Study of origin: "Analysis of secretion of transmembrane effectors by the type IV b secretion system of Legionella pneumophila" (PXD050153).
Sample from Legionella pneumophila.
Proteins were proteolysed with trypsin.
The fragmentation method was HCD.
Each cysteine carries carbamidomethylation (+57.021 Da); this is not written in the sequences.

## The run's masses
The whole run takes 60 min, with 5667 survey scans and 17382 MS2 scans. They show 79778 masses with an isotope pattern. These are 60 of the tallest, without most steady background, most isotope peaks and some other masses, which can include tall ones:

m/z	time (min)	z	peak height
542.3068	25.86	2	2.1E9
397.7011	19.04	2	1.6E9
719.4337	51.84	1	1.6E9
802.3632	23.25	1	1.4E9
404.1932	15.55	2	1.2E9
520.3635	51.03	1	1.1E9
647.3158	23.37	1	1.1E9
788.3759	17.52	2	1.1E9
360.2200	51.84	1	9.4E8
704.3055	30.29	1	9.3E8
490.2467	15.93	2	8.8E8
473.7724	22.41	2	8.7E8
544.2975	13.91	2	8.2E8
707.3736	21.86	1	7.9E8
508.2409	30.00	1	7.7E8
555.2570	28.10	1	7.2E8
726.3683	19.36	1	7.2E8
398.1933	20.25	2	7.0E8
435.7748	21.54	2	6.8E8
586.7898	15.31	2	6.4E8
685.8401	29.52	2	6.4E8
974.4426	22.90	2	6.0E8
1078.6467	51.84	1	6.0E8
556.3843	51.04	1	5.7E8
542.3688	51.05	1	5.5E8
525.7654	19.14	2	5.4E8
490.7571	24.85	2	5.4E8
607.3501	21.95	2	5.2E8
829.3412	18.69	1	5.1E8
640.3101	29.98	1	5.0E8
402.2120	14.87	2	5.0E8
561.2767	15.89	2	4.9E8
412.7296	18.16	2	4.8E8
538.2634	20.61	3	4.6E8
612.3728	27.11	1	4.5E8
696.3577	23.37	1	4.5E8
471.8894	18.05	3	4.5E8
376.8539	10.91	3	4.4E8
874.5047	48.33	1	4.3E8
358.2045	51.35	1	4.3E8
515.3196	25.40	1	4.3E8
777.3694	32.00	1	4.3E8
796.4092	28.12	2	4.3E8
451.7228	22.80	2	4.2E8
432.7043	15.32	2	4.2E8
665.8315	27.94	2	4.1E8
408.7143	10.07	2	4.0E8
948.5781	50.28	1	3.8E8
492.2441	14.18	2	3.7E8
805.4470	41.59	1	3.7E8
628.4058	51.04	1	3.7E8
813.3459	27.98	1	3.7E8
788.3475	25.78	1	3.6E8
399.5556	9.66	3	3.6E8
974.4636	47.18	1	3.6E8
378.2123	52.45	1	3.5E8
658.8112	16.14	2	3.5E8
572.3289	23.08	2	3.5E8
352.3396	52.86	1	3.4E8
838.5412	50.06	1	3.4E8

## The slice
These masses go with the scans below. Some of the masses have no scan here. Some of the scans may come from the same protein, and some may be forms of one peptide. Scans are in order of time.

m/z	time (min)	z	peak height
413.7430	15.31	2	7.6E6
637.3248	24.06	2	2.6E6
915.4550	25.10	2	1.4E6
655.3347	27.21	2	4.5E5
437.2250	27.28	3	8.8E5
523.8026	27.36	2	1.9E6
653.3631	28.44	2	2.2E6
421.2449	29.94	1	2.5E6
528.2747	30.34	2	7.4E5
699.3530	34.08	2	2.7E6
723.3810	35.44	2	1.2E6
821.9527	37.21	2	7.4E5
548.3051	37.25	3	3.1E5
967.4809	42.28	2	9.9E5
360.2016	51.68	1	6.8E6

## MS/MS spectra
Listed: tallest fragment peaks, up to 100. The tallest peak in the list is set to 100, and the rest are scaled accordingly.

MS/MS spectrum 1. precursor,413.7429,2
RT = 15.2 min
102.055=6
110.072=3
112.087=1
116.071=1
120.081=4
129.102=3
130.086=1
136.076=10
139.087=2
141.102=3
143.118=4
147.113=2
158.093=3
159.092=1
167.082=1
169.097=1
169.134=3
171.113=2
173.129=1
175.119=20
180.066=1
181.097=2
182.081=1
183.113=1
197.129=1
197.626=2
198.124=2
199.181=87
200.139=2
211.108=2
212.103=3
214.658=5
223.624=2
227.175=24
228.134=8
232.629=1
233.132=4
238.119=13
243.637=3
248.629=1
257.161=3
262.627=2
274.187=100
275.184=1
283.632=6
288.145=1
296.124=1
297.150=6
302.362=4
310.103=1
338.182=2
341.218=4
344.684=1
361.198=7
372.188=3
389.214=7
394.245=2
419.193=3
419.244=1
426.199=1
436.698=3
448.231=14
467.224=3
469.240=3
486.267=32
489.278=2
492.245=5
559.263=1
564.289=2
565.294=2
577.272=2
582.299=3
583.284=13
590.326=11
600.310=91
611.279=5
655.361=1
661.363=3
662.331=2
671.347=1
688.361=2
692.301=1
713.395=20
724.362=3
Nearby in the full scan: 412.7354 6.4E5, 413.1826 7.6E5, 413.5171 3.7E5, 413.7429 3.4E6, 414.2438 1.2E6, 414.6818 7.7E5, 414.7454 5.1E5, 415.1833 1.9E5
Assignments: y1 +R at 175.12; y2 +V at 274.19; y3 +D at 389.21; y4 +P at 486.27; y4^2 at 243.64; y5 +N at 600.31; y6 +I at 713.40; b2 +II at 227.18; b3 +N at 341.22; y1-NH3 at 158.09; y2-NH3 at 257.16; y3-NH3 at 372.19; y4-NH3 at 469.24; y5-H2O at 582.30; y5-NH3 at 583.28; a2 at 199.18; internal-IN-CO at 200.14; internal-NP at 212.10; internal-IN at 228.13; internal-NPDV at 426.20; Imm-R-NH3 at 112.09
Best match: IINPDVR
Confidence: 99%
Source protein: Uncharacterized protein lpg1689 (lpg1689, P37033)

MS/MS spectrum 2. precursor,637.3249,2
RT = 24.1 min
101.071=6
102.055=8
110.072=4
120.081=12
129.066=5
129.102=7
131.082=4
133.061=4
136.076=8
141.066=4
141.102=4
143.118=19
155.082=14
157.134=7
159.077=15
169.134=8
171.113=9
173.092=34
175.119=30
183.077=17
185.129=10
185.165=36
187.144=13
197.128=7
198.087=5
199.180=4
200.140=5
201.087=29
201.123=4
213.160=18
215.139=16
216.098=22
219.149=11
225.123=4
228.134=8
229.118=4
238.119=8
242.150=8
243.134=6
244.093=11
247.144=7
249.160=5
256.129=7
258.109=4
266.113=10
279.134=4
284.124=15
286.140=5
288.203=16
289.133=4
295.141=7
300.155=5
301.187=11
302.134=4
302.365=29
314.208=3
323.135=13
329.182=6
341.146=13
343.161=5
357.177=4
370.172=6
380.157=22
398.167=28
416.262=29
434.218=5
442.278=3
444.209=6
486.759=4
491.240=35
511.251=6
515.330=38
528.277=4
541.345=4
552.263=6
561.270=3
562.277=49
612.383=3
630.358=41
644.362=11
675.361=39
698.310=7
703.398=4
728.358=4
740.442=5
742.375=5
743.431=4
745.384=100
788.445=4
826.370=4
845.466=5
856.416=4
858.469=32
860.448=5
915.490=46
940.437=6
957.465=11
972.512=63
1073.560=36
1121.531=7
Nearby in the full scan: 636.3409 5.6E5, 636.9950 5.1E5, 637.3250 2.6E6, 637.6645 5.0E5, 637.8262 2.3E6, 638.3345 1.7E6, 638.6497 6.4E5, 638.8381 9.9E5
Assignments: y1 +R at 175.12; y2 +L at 288.20; y3 +Q at 416.26; y4 +V at 515.33; y5 +D at 630.36; y6 +D at 745.38; y7 +L at 858.47; y8 +G at 915.49; y9 +G at 972.51; y9^2 at 486.76; y10 +T at 1073.56; b2 +EA at 201.09; b3 +T at 302.13; y6-NH3 at 728.36; y10-H2O^2 at 528.28; b2-H2O at 183.08; b3-H2O at 284.12; b4-H2O at 341.15; b5-H2O at 398.17; b6-H2O at 511.25; a1 at 102.06; a2 at 173.09; internal-TG-CO at 131.08; internal-TG-H2O at 141.07; internal-GL-CO at 143.12; internal-TG at 159.08; internal-GL at 171.11; internal-TGG-H2O at 198.09; internal-VQ-CO at 200.14; internal-LD-CO at 201.12; internal-TGG at 216.10; internal-VQ at 228.13; internal-LD at 229.12; internal-QL at 242.15; internal-GLD at 286.14; internal-TGGL at 329.18; internal-DVQ at 343.16; Imm-Q at 101.07
Best match: EATGGLDDVQLR
Confidence: 99%
Source protein: RNA-binding transcriptional accessory protein (JBJ86_04130, A0AAN5T035)

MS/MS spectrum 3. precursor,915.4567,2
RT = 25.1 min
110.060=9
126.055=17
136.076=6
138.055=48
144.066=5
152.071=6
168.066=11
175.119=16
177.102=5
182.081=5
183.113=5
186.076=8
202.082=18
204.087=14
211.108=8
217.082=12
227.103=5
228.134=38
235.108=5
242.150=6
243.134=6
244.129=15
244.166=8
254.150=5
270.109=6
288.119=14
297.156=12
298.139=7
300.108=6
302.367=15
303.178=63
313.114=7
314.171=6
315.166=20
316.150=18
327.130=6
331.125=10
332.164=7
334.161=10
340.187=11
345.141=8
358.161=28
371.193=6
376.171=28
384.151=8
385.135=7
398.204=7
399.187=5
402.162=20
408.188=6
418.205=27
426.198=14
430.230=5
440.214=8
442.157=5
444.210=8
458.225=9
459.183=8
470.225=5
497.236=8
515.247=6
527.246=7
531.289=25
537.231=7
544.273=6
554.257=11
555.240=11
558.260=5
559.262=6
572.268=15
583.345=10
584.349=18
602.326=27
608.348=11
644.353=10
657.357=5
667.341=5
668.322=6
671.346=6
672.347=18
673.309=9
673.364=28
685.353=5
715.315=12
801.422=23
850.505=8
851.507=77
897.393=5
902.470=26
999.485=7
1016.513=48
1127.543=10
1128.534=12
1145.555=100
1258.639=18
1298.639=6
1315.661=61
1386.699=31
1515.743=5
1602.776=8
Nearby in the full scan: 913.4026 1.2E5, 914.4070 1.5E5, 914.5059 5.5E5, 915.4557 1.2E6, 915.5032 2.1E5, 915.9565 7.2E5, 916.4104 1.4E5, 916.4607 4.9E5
Assignments: y1 +R at 175.12; y3 +GA at 303.18; y4 +D at 418.21; y5 +L at 531.29; y6 +A at 602.33; y7 +A at 673.36; y8 +Q at 801.42; y9 +T at 902.47; y10 +N at 1016.51; y11 +E at 1145.56; y12 +I at 1258.64; y13 +G at 1315.66; y14 +A at 1386.70; y15 +E at 1515.74; y16 +S at 1602.78; b2 +IN at 228.13; b3 +S at 315.17; b4 +E at 444.21; b5 +A at 515.25; b6 +G at 572.27; b7 +I at 685.35; y10-NH3 at 999.49; y11-H2O at 1127.54; y11-NH3 at 1128.53; y13-NH3 at 1298.64; b2-NH3 at 211.11; b3-H2O at 297.16; b3-NH3 at 298.14; b4-H2O at 426.20; b5-H2O at 497.24; b6-H2O at 554.26; b6-NH3 at 555.24; b7-H2O at 667.34; b7-NH3 at 668.32; a6 at 544.27; a7 at 657.36; internal-NS at 202.08; internal-SE at 217.08; internal-AGI at 242.15; internal-IE at 243.13; internal-SEA-H2O at 270.11; internal-SEA at 288.12; internal-NSE-H2O at 313.11; internal-ENT-H2O at 327.13; internal-NSE at 331.13; internal-ENT at 345.14; internal-EAGI at 371.19; internal-NSEA at 402.16; internal-IENT at 458.23
Best match: INSEAGIENTQAALDGAR
Confidence: 99%
Source protein: RNA-binding transcriptional accessory protein (JBJ86_04130, A0AAN5T035)

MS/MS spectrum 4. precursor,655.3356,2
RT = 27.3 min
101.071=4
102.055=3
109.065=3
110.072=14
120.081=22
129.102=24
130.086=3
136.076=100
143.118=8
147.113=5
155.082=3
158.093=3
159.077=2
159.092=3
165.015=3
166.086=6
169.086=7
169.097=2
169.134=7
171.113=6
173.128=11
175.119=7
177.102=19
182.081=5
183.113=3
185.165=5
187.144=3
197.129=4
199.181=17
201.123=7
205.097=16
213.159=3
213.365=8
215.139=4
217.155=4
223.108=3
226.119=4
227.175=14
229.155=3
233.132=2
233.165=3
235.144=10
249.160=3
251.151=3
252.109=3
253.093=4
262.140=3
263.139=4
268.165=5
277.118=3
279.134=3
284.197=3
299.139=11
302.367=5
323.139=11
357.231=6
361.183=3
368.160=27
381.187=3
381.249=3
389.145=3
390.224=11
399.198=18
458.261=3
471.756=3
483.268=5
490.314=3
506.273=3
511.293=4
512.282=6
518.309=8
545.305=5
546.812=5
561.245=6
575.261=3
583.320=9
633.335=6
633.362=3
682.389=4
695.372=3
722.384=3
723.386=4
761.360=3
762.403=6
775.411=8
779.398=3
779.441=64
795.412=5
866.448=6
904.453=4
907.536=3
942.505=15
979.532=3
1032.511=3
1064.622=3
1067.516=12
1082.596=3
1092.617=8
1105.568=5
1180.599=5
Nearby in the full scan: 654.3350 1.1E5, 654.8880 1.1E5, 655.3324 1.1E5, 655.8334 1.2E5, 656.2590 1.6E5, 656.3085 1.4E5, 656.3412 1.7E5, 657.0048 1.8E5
Assignments: y1 +K at 147.11; y2 +D at 262.14; y3 +H at 399.20; y4 +I at 512.28; y5 +A at 583.32; y6 +V at 682.39; y7 +P at 779.44; y7^2 at 390.22; y8 +Y at 942.51; y8^2 at 471.76; y9 +Y at 1105.57; b2 +GF at 205.10; b3 +Y at 368.16; y1-H2O at 129.10; y1-NH3 at 130.09; y3-H2O at 381.19; a2 at 177.10; internal-VA-CO at 143.12; internal-PV-CO at 169.13; internal-VA at 171.11; internal-PV at 197.13; internal-IH at 251.15; internal-HD at 253.09; internal-PVA at 268.17; internal-VAI at 284.20; internal-PVAI at 381.25; internal-PVAIH at 518.31; internal-PVAIHD at 633.34; Imm-H at 110.07; Imm-F at 120.08; Imm-Y at 136.08
Best match: GFYYPVAIHDK
Confidence: 99%
Source protein: Uncharacterized protein lpg1689 (lpg1689, P37033)

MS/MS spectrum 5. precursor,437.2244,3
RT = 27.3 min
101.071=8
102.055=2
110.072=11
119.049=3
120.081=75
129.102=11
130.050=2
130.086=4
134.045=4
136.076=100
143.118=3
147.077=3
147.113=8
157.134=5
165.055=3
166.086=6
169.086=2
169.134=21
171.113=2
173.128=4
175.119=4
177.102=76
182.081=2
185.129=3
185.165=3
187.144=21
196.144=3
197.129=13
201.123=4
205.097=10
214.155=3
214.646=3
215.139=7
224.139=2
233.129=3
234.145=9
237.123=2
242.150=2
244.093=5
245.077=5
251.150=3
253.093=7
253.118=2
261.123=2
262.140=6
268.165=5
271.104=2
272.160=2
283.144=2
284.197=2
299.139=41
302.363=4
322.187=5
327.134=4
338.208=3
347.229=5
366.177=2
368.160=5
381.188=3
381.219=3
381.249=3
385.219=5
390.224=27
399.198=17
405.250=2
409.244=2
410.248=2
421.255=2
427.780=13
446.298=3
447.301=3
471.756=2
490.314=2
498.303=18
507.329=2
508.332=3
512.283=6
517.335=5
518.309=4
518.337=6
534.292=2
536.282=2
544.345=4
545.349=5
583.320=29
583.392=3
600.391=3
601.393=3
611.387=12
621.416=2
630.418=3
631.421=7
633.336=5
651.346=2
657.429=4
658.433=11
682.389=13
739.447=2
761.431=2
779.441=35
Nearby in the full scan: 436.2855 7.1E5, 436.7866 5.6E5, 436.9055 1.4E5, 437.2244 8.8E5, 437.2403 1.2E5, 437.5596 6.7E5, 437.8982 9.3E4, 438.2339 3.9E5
The same neutral mass as scan 4, in a different charge state and at about the same time. Shared peaks include that scan's y2, y3, y4, y5, y6, y7, y7^2 and y8^2.
Assignments: y1 +K at 147.11; y2 +D at 262.14; y3 +H at 399.20; y4 +I at 512.28; y5 +A at 583.32; y6 +V at 682.39; y7 +P at 779.44; y7^2 at 390.22; y8^2 +Y at 471.76; b2 +GF at 205.10; b3 +Y at 368.16; y1-H2O at 129.10; y1-NH3 at 130.09; y3-H2O at 381.19; y7-H2O at 761.43; y7-H2O^2 at 381.22; a2 at 177.10; internal-VA-CO at 143.12; internal-AI-CO at 157.13; internal-PV-CO at 169.13; internal-VA at 171.11; internal-AI at 185.13; internal-PV at 197.13; internal-YP-CO at 233.13; internal-IH at 251.15; internal-HD at 253.09; internal-YP at 261.12; internal-PVA at 268.17; internal-VAI at 284.20; internal-YY-CO at 299.14; internal-AIH at 322.19; internal-YY at 327.13; internal-IHD at 366.18; internal-PVAI at 381.25; internal-VAIH at 421.26; internal-PVAIH at 518.31; internal-PVAIHD at 633.34; Imm-H at 110.07; Imm-F at 120.08; Imm-Y at 136.08
Best match: GFYYPVAIHDK
Confidence: 99%
Source protein: Uncharacterized protein lpg1689 (lpg1689, P37033)

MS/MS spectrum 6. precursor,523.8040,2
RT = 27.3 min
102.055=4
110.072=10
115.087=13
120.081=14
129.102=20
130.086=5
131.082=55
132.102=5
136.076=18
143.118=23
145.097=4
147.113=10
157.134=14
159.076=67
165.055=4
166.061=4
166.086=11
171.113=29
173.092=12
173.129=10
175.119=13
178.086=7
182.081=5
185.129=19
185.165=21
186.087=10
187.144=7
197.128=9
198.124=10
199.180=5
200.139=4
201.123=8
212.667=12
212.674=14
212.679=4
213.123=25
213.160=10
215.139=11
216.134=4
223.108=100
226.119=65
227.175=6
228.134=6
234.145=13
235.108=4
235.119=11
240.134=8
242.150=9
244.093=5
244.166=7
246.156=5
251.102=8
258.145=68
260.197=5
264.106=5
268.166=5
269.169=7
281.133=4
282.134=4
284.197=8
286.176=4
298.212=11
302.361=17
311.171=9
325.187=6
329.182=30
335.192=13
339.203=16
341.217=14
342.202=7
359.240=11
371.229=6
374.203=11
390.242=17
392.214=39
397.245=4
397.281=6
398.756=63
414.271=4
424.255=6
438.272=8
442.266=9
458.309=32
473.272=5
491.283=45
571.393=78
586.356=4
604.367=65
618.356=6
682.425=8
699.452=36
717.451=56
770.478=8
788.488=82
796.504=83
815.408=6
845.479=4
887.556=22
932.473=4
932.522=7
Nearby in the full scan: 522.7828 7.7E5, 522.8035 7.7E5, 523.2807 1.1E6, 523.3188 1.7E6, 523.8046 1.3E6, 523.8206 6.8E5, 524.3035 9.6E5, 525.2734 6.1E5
Assignments: y1 +R at 175.12; y2 +A at 246.16; y3 +I at 359.24; y4 +V at 458.31; y5 +I at 571.39; y6 +Q at 699.45; y7 +P at 796.50; y7^2 at 398.76; b2 +SY at 251.10; y6-NH3 at 682.43; y7-NH3^2 at 390.24; a2 at 223.11; internal-VIA at 284.20; internal-PQI at 339.20; internal-QIV at 341.22; internal-IVIA at 397.28; internal-PQIV at 438.27; Imm-Y at 136.08
Best match: SYPQIVIAR
Confidence: 99%
Source protein: TolC family protein (JBJ86_06840, A0AAN5PHH6)

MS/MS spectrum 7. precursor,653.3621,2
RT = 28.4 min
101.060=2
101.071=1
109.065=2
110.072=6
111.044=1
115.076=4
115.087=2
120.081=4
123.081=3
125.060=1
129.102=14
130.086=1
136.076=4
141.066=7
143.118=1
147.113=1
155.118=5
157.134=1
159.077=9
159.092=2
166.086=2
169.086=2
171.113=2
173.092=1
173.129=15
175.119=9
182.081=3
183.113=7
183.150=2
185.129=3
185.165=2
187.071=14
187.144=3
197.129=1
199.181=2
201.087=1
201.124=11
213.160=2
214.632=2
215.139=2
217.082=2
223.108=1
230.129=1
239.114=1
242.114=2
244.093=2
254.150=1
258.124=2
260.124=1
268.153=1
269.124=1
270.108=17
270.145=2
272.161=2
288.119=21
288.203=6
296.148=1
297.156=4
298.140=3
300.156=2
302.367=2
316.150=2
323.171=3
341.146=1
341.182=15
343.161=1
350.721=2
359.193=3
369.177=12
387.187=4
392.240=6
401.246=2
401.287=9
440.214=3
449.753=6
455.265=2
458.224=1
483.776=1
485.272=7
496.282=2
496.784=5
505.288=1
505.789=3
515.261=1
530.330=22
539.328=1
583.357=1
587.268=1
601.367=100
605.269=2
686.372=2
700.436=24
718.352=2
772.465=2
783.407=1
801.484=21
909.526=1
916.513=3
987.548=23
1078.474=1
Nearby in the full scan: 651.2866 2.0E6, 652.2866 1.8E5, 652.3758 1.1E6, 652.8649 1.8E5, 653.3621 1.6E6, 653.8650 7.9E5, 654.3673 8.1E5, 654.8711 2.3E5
Assignments: -
Best match: unassigned

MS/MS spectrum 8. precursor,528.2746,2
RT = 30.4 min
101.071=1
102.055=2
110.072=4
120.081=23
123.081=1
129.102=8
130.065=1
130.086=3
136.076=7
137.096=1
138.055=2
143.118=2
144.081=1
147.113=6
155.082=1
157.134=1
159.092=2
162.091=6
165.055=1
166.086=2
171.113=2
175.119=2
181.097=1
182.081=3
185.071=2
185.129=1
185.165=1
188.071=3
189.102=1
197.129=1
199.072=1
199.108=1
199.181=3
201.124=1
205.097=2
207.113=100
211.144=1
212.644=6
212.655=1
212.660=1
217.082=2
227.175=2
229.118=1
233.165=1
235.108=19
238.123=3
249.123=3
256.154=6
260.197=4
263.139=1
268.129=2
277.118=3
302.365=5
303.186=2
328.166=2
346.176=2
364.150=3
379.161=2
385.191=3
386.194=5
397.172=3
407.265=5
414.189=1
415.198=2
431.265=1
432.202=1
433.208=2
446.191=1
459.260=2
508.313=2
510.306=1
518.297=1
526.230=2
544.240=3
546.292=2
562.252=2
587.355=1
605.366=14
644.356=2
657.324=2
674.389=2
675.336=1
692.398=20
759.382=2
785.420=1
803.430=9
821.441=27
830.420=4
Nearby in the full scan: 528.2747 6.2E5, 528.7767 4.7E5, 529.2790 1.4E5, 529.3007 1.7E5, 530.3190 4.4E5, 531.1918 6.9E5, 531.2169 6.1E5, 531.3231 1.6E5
Assignments: y1 +K at 147.11; y2 +L at 260.20; y3 +F at 407.27; y4 +T at 508.31; y5 +P at 605.37; y5^2 at 303.19; y6 +S at 692.40; y7 +E at 821.44; b2 +SF at 235.11; b3 +E at 364.15; y1-H2O at 129.10; y1-NH3 at 130.09; y5-H2O at 587.36; y6-H2O at 674.39; y7-H2O at 803.43; a2 at 207.11; internal-PT-CO at 171.11; internal-PT-H2O at 181.10; internal-ES-H2O at 199.07; internal-PT at 199.11; internal-ES at 217.08; internal-TF at 249.12; internal-FE at 277.12; internal-PTF-H2O at 328.17; internal-PTF at 346.18; internal-SPTF at 433.21; internal-PTFL at 459.26; Imm-E at 102.06; Imm-F at 120.08
Best match: SFESPTFLK
Confidence: 99%
Source protein: MFS transporter (tphA, A0A378K355)

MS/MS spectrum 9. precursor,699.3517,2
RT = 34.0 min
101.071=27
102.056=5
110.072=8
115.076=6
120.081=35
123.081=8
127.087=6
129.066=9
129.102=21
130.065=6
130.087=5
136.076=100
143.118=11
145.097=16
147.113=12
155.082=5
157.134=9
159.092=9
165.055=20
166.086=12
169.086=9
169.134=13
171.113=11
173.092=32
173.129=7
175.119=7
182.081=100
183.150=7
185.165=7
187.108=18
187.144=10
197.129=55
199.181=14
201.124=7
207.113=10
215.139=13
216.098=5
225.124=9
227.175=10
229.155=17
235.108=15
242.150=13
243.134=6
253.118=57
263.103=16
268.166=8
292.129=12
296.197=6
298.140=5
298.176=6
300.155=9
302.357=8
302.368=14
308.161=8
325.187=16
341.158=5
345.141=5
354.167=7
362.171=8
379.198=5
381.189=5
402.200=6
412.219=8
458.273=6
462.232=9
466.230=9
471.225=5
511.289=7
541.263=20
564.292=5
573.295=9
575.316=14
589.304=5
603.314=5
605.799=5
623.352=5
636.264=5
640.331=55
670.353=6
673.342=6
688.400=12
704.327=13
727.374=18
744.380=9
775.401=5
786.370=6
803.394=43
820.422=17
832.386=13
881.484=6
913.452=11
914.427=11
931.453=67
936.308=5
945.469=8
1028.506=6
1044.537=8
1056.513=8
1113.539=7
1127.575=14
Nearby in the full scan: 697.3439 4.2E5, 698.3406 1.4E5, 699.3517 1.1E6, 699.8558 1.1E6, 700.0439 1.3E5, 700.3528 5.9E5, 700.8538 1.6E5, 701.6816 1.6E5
Assignments: -
Best match: none found

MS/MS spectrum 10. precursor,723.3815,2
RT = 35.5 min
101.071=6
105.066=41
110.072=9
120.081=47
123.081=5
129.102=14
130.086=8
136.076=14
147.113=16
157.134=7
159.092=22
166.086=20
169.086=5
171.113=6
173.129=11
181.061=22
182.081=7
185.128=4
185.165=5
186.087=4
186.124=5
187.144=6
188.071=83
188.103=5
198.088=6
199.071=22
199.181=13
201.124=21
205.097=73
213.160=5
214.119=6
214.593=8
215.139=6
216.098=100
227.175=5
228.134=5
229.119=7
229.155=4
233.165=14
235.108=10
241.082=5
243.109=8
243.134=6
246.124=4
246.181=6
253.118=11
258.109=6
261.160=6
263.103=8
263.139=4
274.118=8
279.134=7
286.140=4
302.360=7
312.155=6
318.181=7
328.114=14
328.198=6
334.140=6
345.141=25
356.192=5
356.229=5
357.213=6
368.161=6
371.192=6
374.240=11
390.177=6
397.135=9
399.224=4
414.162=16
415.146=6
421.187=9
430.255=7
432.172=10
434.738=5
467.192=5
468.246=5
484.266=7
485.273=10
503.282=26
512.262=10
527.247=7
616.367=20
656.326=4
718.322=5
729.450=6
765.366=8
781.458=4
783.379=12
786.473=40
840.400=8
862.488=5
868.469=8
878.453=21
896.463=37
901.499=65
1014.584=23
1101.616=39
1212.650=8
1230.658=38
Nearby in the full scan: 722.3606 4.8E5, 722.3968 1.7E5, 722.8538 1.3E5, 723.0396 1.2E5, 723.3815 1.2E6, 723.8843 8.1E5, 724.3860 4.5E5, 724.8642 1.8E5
Assignments: y1 +K at 147.11; y2 +V at 246.18; y3 +Q at 374.24; y4 +E at 503.28; y5 +I at 616.37; y6 +L at 729.45; y7 +G at 786.47; y8 +D at 901.50; y9 +I at 1014.58; y10 +S at 1101.62; y11 +E at 1230.66; b2 +SQ at 216.10; b3 +E at 345.14; b4 +S at 432.17; y1-H2O at 129.10; y1-NH3 at 130.09; y2-NH3 at 229.16; y3-H2O at 356.23; y3-NH3 at 357.21; y4-H2O at 485.27; y11-H2O at 1212.65; b2-H2O at 198.09; b2-NH3 at 199.07; b3-NH3 at 328.11; b4-H2O at 414.16; b4-NH3 at 415.15; b5-H2O at 527.25; a2 at 188.10; internal-IDG at 286.14; internal-IEQ at 371.19; internal-IDGL at 399.22; Imm-Q at 101.07
Best match: SQESIDGLIEQVK
Confidence: 99%
Source protein: Uncharacterized protein lpg1689 (lpg1689, P37033)

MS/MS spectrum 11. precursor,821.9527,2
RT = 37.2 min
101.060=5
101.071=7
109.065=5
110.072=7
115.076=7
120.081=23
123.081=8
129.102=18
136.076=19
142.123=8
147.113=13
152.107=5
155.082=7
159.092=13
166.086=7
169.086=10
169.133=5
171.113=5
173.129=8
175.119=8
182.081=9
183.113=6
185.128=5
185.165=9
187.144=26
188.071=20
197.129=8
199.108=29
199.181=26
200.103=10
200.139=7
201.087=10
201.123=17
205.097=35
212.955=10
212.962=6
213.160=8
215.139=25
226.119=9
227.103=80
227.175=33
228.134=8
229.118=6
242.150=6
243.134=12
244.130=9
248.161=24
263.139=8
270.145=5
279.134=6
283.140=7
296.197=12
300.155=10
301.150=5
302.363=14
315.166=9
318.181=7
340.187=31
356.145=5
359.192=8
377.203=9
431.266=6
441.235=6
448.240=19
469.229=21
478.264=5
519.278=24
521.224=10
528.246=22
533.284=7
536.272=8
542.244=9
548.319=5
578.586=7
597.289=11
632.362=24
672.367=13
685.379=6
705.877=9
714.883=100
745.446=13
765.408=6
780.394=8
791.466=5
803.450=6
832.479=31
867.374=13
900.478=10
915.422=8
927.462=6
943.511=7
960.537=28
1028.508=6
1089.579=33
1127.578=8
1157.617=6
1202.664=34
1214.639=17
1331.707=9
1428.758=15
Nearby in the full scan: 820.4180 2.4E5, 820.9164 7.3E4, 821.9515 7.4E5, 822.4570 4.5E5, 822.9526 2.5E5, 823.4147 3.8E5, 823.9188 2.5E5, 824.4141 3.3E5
Assignments: y1 +K at 147.11; y2 +T at 248.16; y3 +E at 377.20; y4 +A at 448.24; y5 +A at 519.28; y6 +L at 632.36; y7 +I at 745.45; y8 +S at 832.48; y9 +Q at 960.54; y10 +E at 1089.58; y11 +L at 1202.66; y12 +E at 1331.71; y13 +P at 1428.76; y13^2 at 714.88; y14^2 +T at 765.41; b2 +LT at 215.14; b4 +PE at 441.24; y1-H2O at 129.10; y3-H2O at 359.19; y9-NH3 at 943.51; y13-H2O^2 at 705.88; b2-H2O at 197.13; a2 at 187.14; internal-PEL at 340.19; internal-PELE at 469.23; internal-PELEQ at 597.29; Imm-Q at 101.07
Best match: LTPELEQSILAAETK
Confidence: 99%
Source protein: RNA-binding transcriptional accessory protein (JBJ86_04130, A0AAN5T035)

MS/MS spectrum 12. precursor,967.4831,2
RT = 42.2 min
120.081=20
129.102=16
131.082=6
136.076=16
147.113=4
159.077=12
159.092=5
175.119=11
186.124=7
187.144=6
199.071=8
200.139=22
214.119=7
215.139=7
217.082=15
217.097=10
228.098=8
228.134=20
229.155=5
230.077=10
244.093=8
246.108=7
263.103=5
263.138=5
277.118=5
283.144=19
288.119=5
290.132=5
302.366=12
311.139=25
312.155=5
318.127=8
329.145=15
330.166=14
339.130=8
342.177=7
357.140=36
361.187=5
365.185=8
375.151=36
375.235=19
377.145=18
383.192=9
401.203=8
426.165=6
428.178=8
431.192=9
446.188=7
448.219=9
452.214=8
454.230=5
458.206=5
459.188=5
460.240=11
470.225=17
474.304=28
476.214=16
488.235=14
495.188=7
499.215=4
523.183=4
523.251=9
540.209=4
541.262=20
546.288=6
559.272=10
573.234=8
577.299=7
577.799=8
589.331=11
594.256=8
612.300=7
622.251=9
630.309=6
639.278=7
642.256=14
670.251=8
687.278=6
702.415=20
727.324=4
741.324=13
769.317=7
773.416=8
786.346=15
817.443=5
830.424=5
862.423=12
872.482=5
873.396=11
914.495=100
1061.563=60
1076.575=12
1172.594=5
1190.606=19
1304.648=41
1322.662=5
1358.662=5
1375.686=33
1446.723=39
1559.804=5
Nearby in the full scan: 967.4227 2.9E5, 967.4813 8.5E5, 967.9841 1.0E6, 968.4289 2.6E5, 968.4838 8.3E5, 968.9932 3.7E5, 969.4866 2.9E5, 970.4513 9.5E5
Assignments: y1 +R at 175.12; y3 +SL at 375.24; y4 +V at 474.30; y5 +D at 589.33; y6 +L at 702.42; y7 +D at 817.44; y8 +P at 914.50; y9 +F at 1061.56; y10 +E at 1190.61; y11 +N at 1304.65; y12 +A at 1375.69; y13 +A at 1446.72; y14 +I at 1559.80; b2 +SA at 159.08; b3 +S at 246.11; b4 +E at 375.15; b5 +I at 488.24; b6 +A at 559.27; b7 +A at 630.31; b9 +NE at 873.40; y10-H2O at 1172.59; y12-NH3 at 1358.66; b3-H2O at 228.10; b4-H2O at 357.14; b5-H2O at 470.23; b6-H2O at 541.26; b7-H2O at 612.30; b8-NH3 at 727.32; a2 at 131.08; a5 at 460.24; internal-SE-H2O at 199.07; internal-SE at 217.08; internal-NE at 244.09; internal-EF at 277.12; internal-ASE at 288.12; internal-SEI-H2O at 312.16; internal-SEI at 330.17; internal-ASEI at 401.20; Imm-F at 120.08
Best match: SASEIAANEFPDLDVSLR
Confidence: 99%
Source protein: RNA-binding transcriptional accessory protein (JBJ86_04130, A0AAN5T035)

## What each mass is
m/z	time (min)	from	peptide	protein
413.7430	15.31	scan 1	IINPDVR	lpg1689
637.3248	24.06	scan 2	EATGGLDDVQLR	RNA-binding transcriptional accessory protein (A0AAN5T035)
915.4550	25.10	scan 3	INSEAGIENTQAALDGAR	RNA-binding transcriptional accessory protein (A0AAN5T035)
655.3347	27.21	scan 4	GFYYPVAIHDK	lpg1689
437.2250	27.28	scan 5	GFYYPVAIHDK	lpg1689
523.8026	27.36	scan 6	SYPQIVIAR	TolC family protein (A0AAN5PHH6)
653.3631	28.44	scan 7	no label	-
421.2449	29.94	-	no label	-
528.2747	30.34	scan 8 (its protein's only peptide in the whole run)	SFESPTFLK	tphA (rests on one peptide)
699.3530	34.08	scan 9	no label	-
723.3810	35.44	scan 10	SQESIDGLIEQVK	lpg1689
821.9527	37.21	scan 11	LTPELEQSILAAETK	RNA-binding transcriptional accessory protein (A0AAN5T035)
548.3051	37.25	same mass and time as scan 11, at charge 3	LTPELEQSILAAETK	RNA-binding transcriptional accessory protein (A0AAN5T035)
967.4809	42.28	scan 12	SASEIAANEFPDLDVSLR	RNA-binding transcriptional accessory protein (A0AAN5T035)
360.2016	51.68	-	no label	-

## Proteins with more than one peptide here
- Scans 1, 4, 5 and 10: 3 peptides of Uncharacterized protein lpg1689 (lpg1689, P37033). These scans cover residues 11-23, 96-106 and 185-191 of its 208 residues.
- Scans 2, 3, 11 and 12: 4 peptides of RNA-binding transcriptional accessory protein (JBJ86_04130, A0AAN5T035). These scans cover residues 45-56, 85-99, 148-165 and 423-440 of its 789 residues.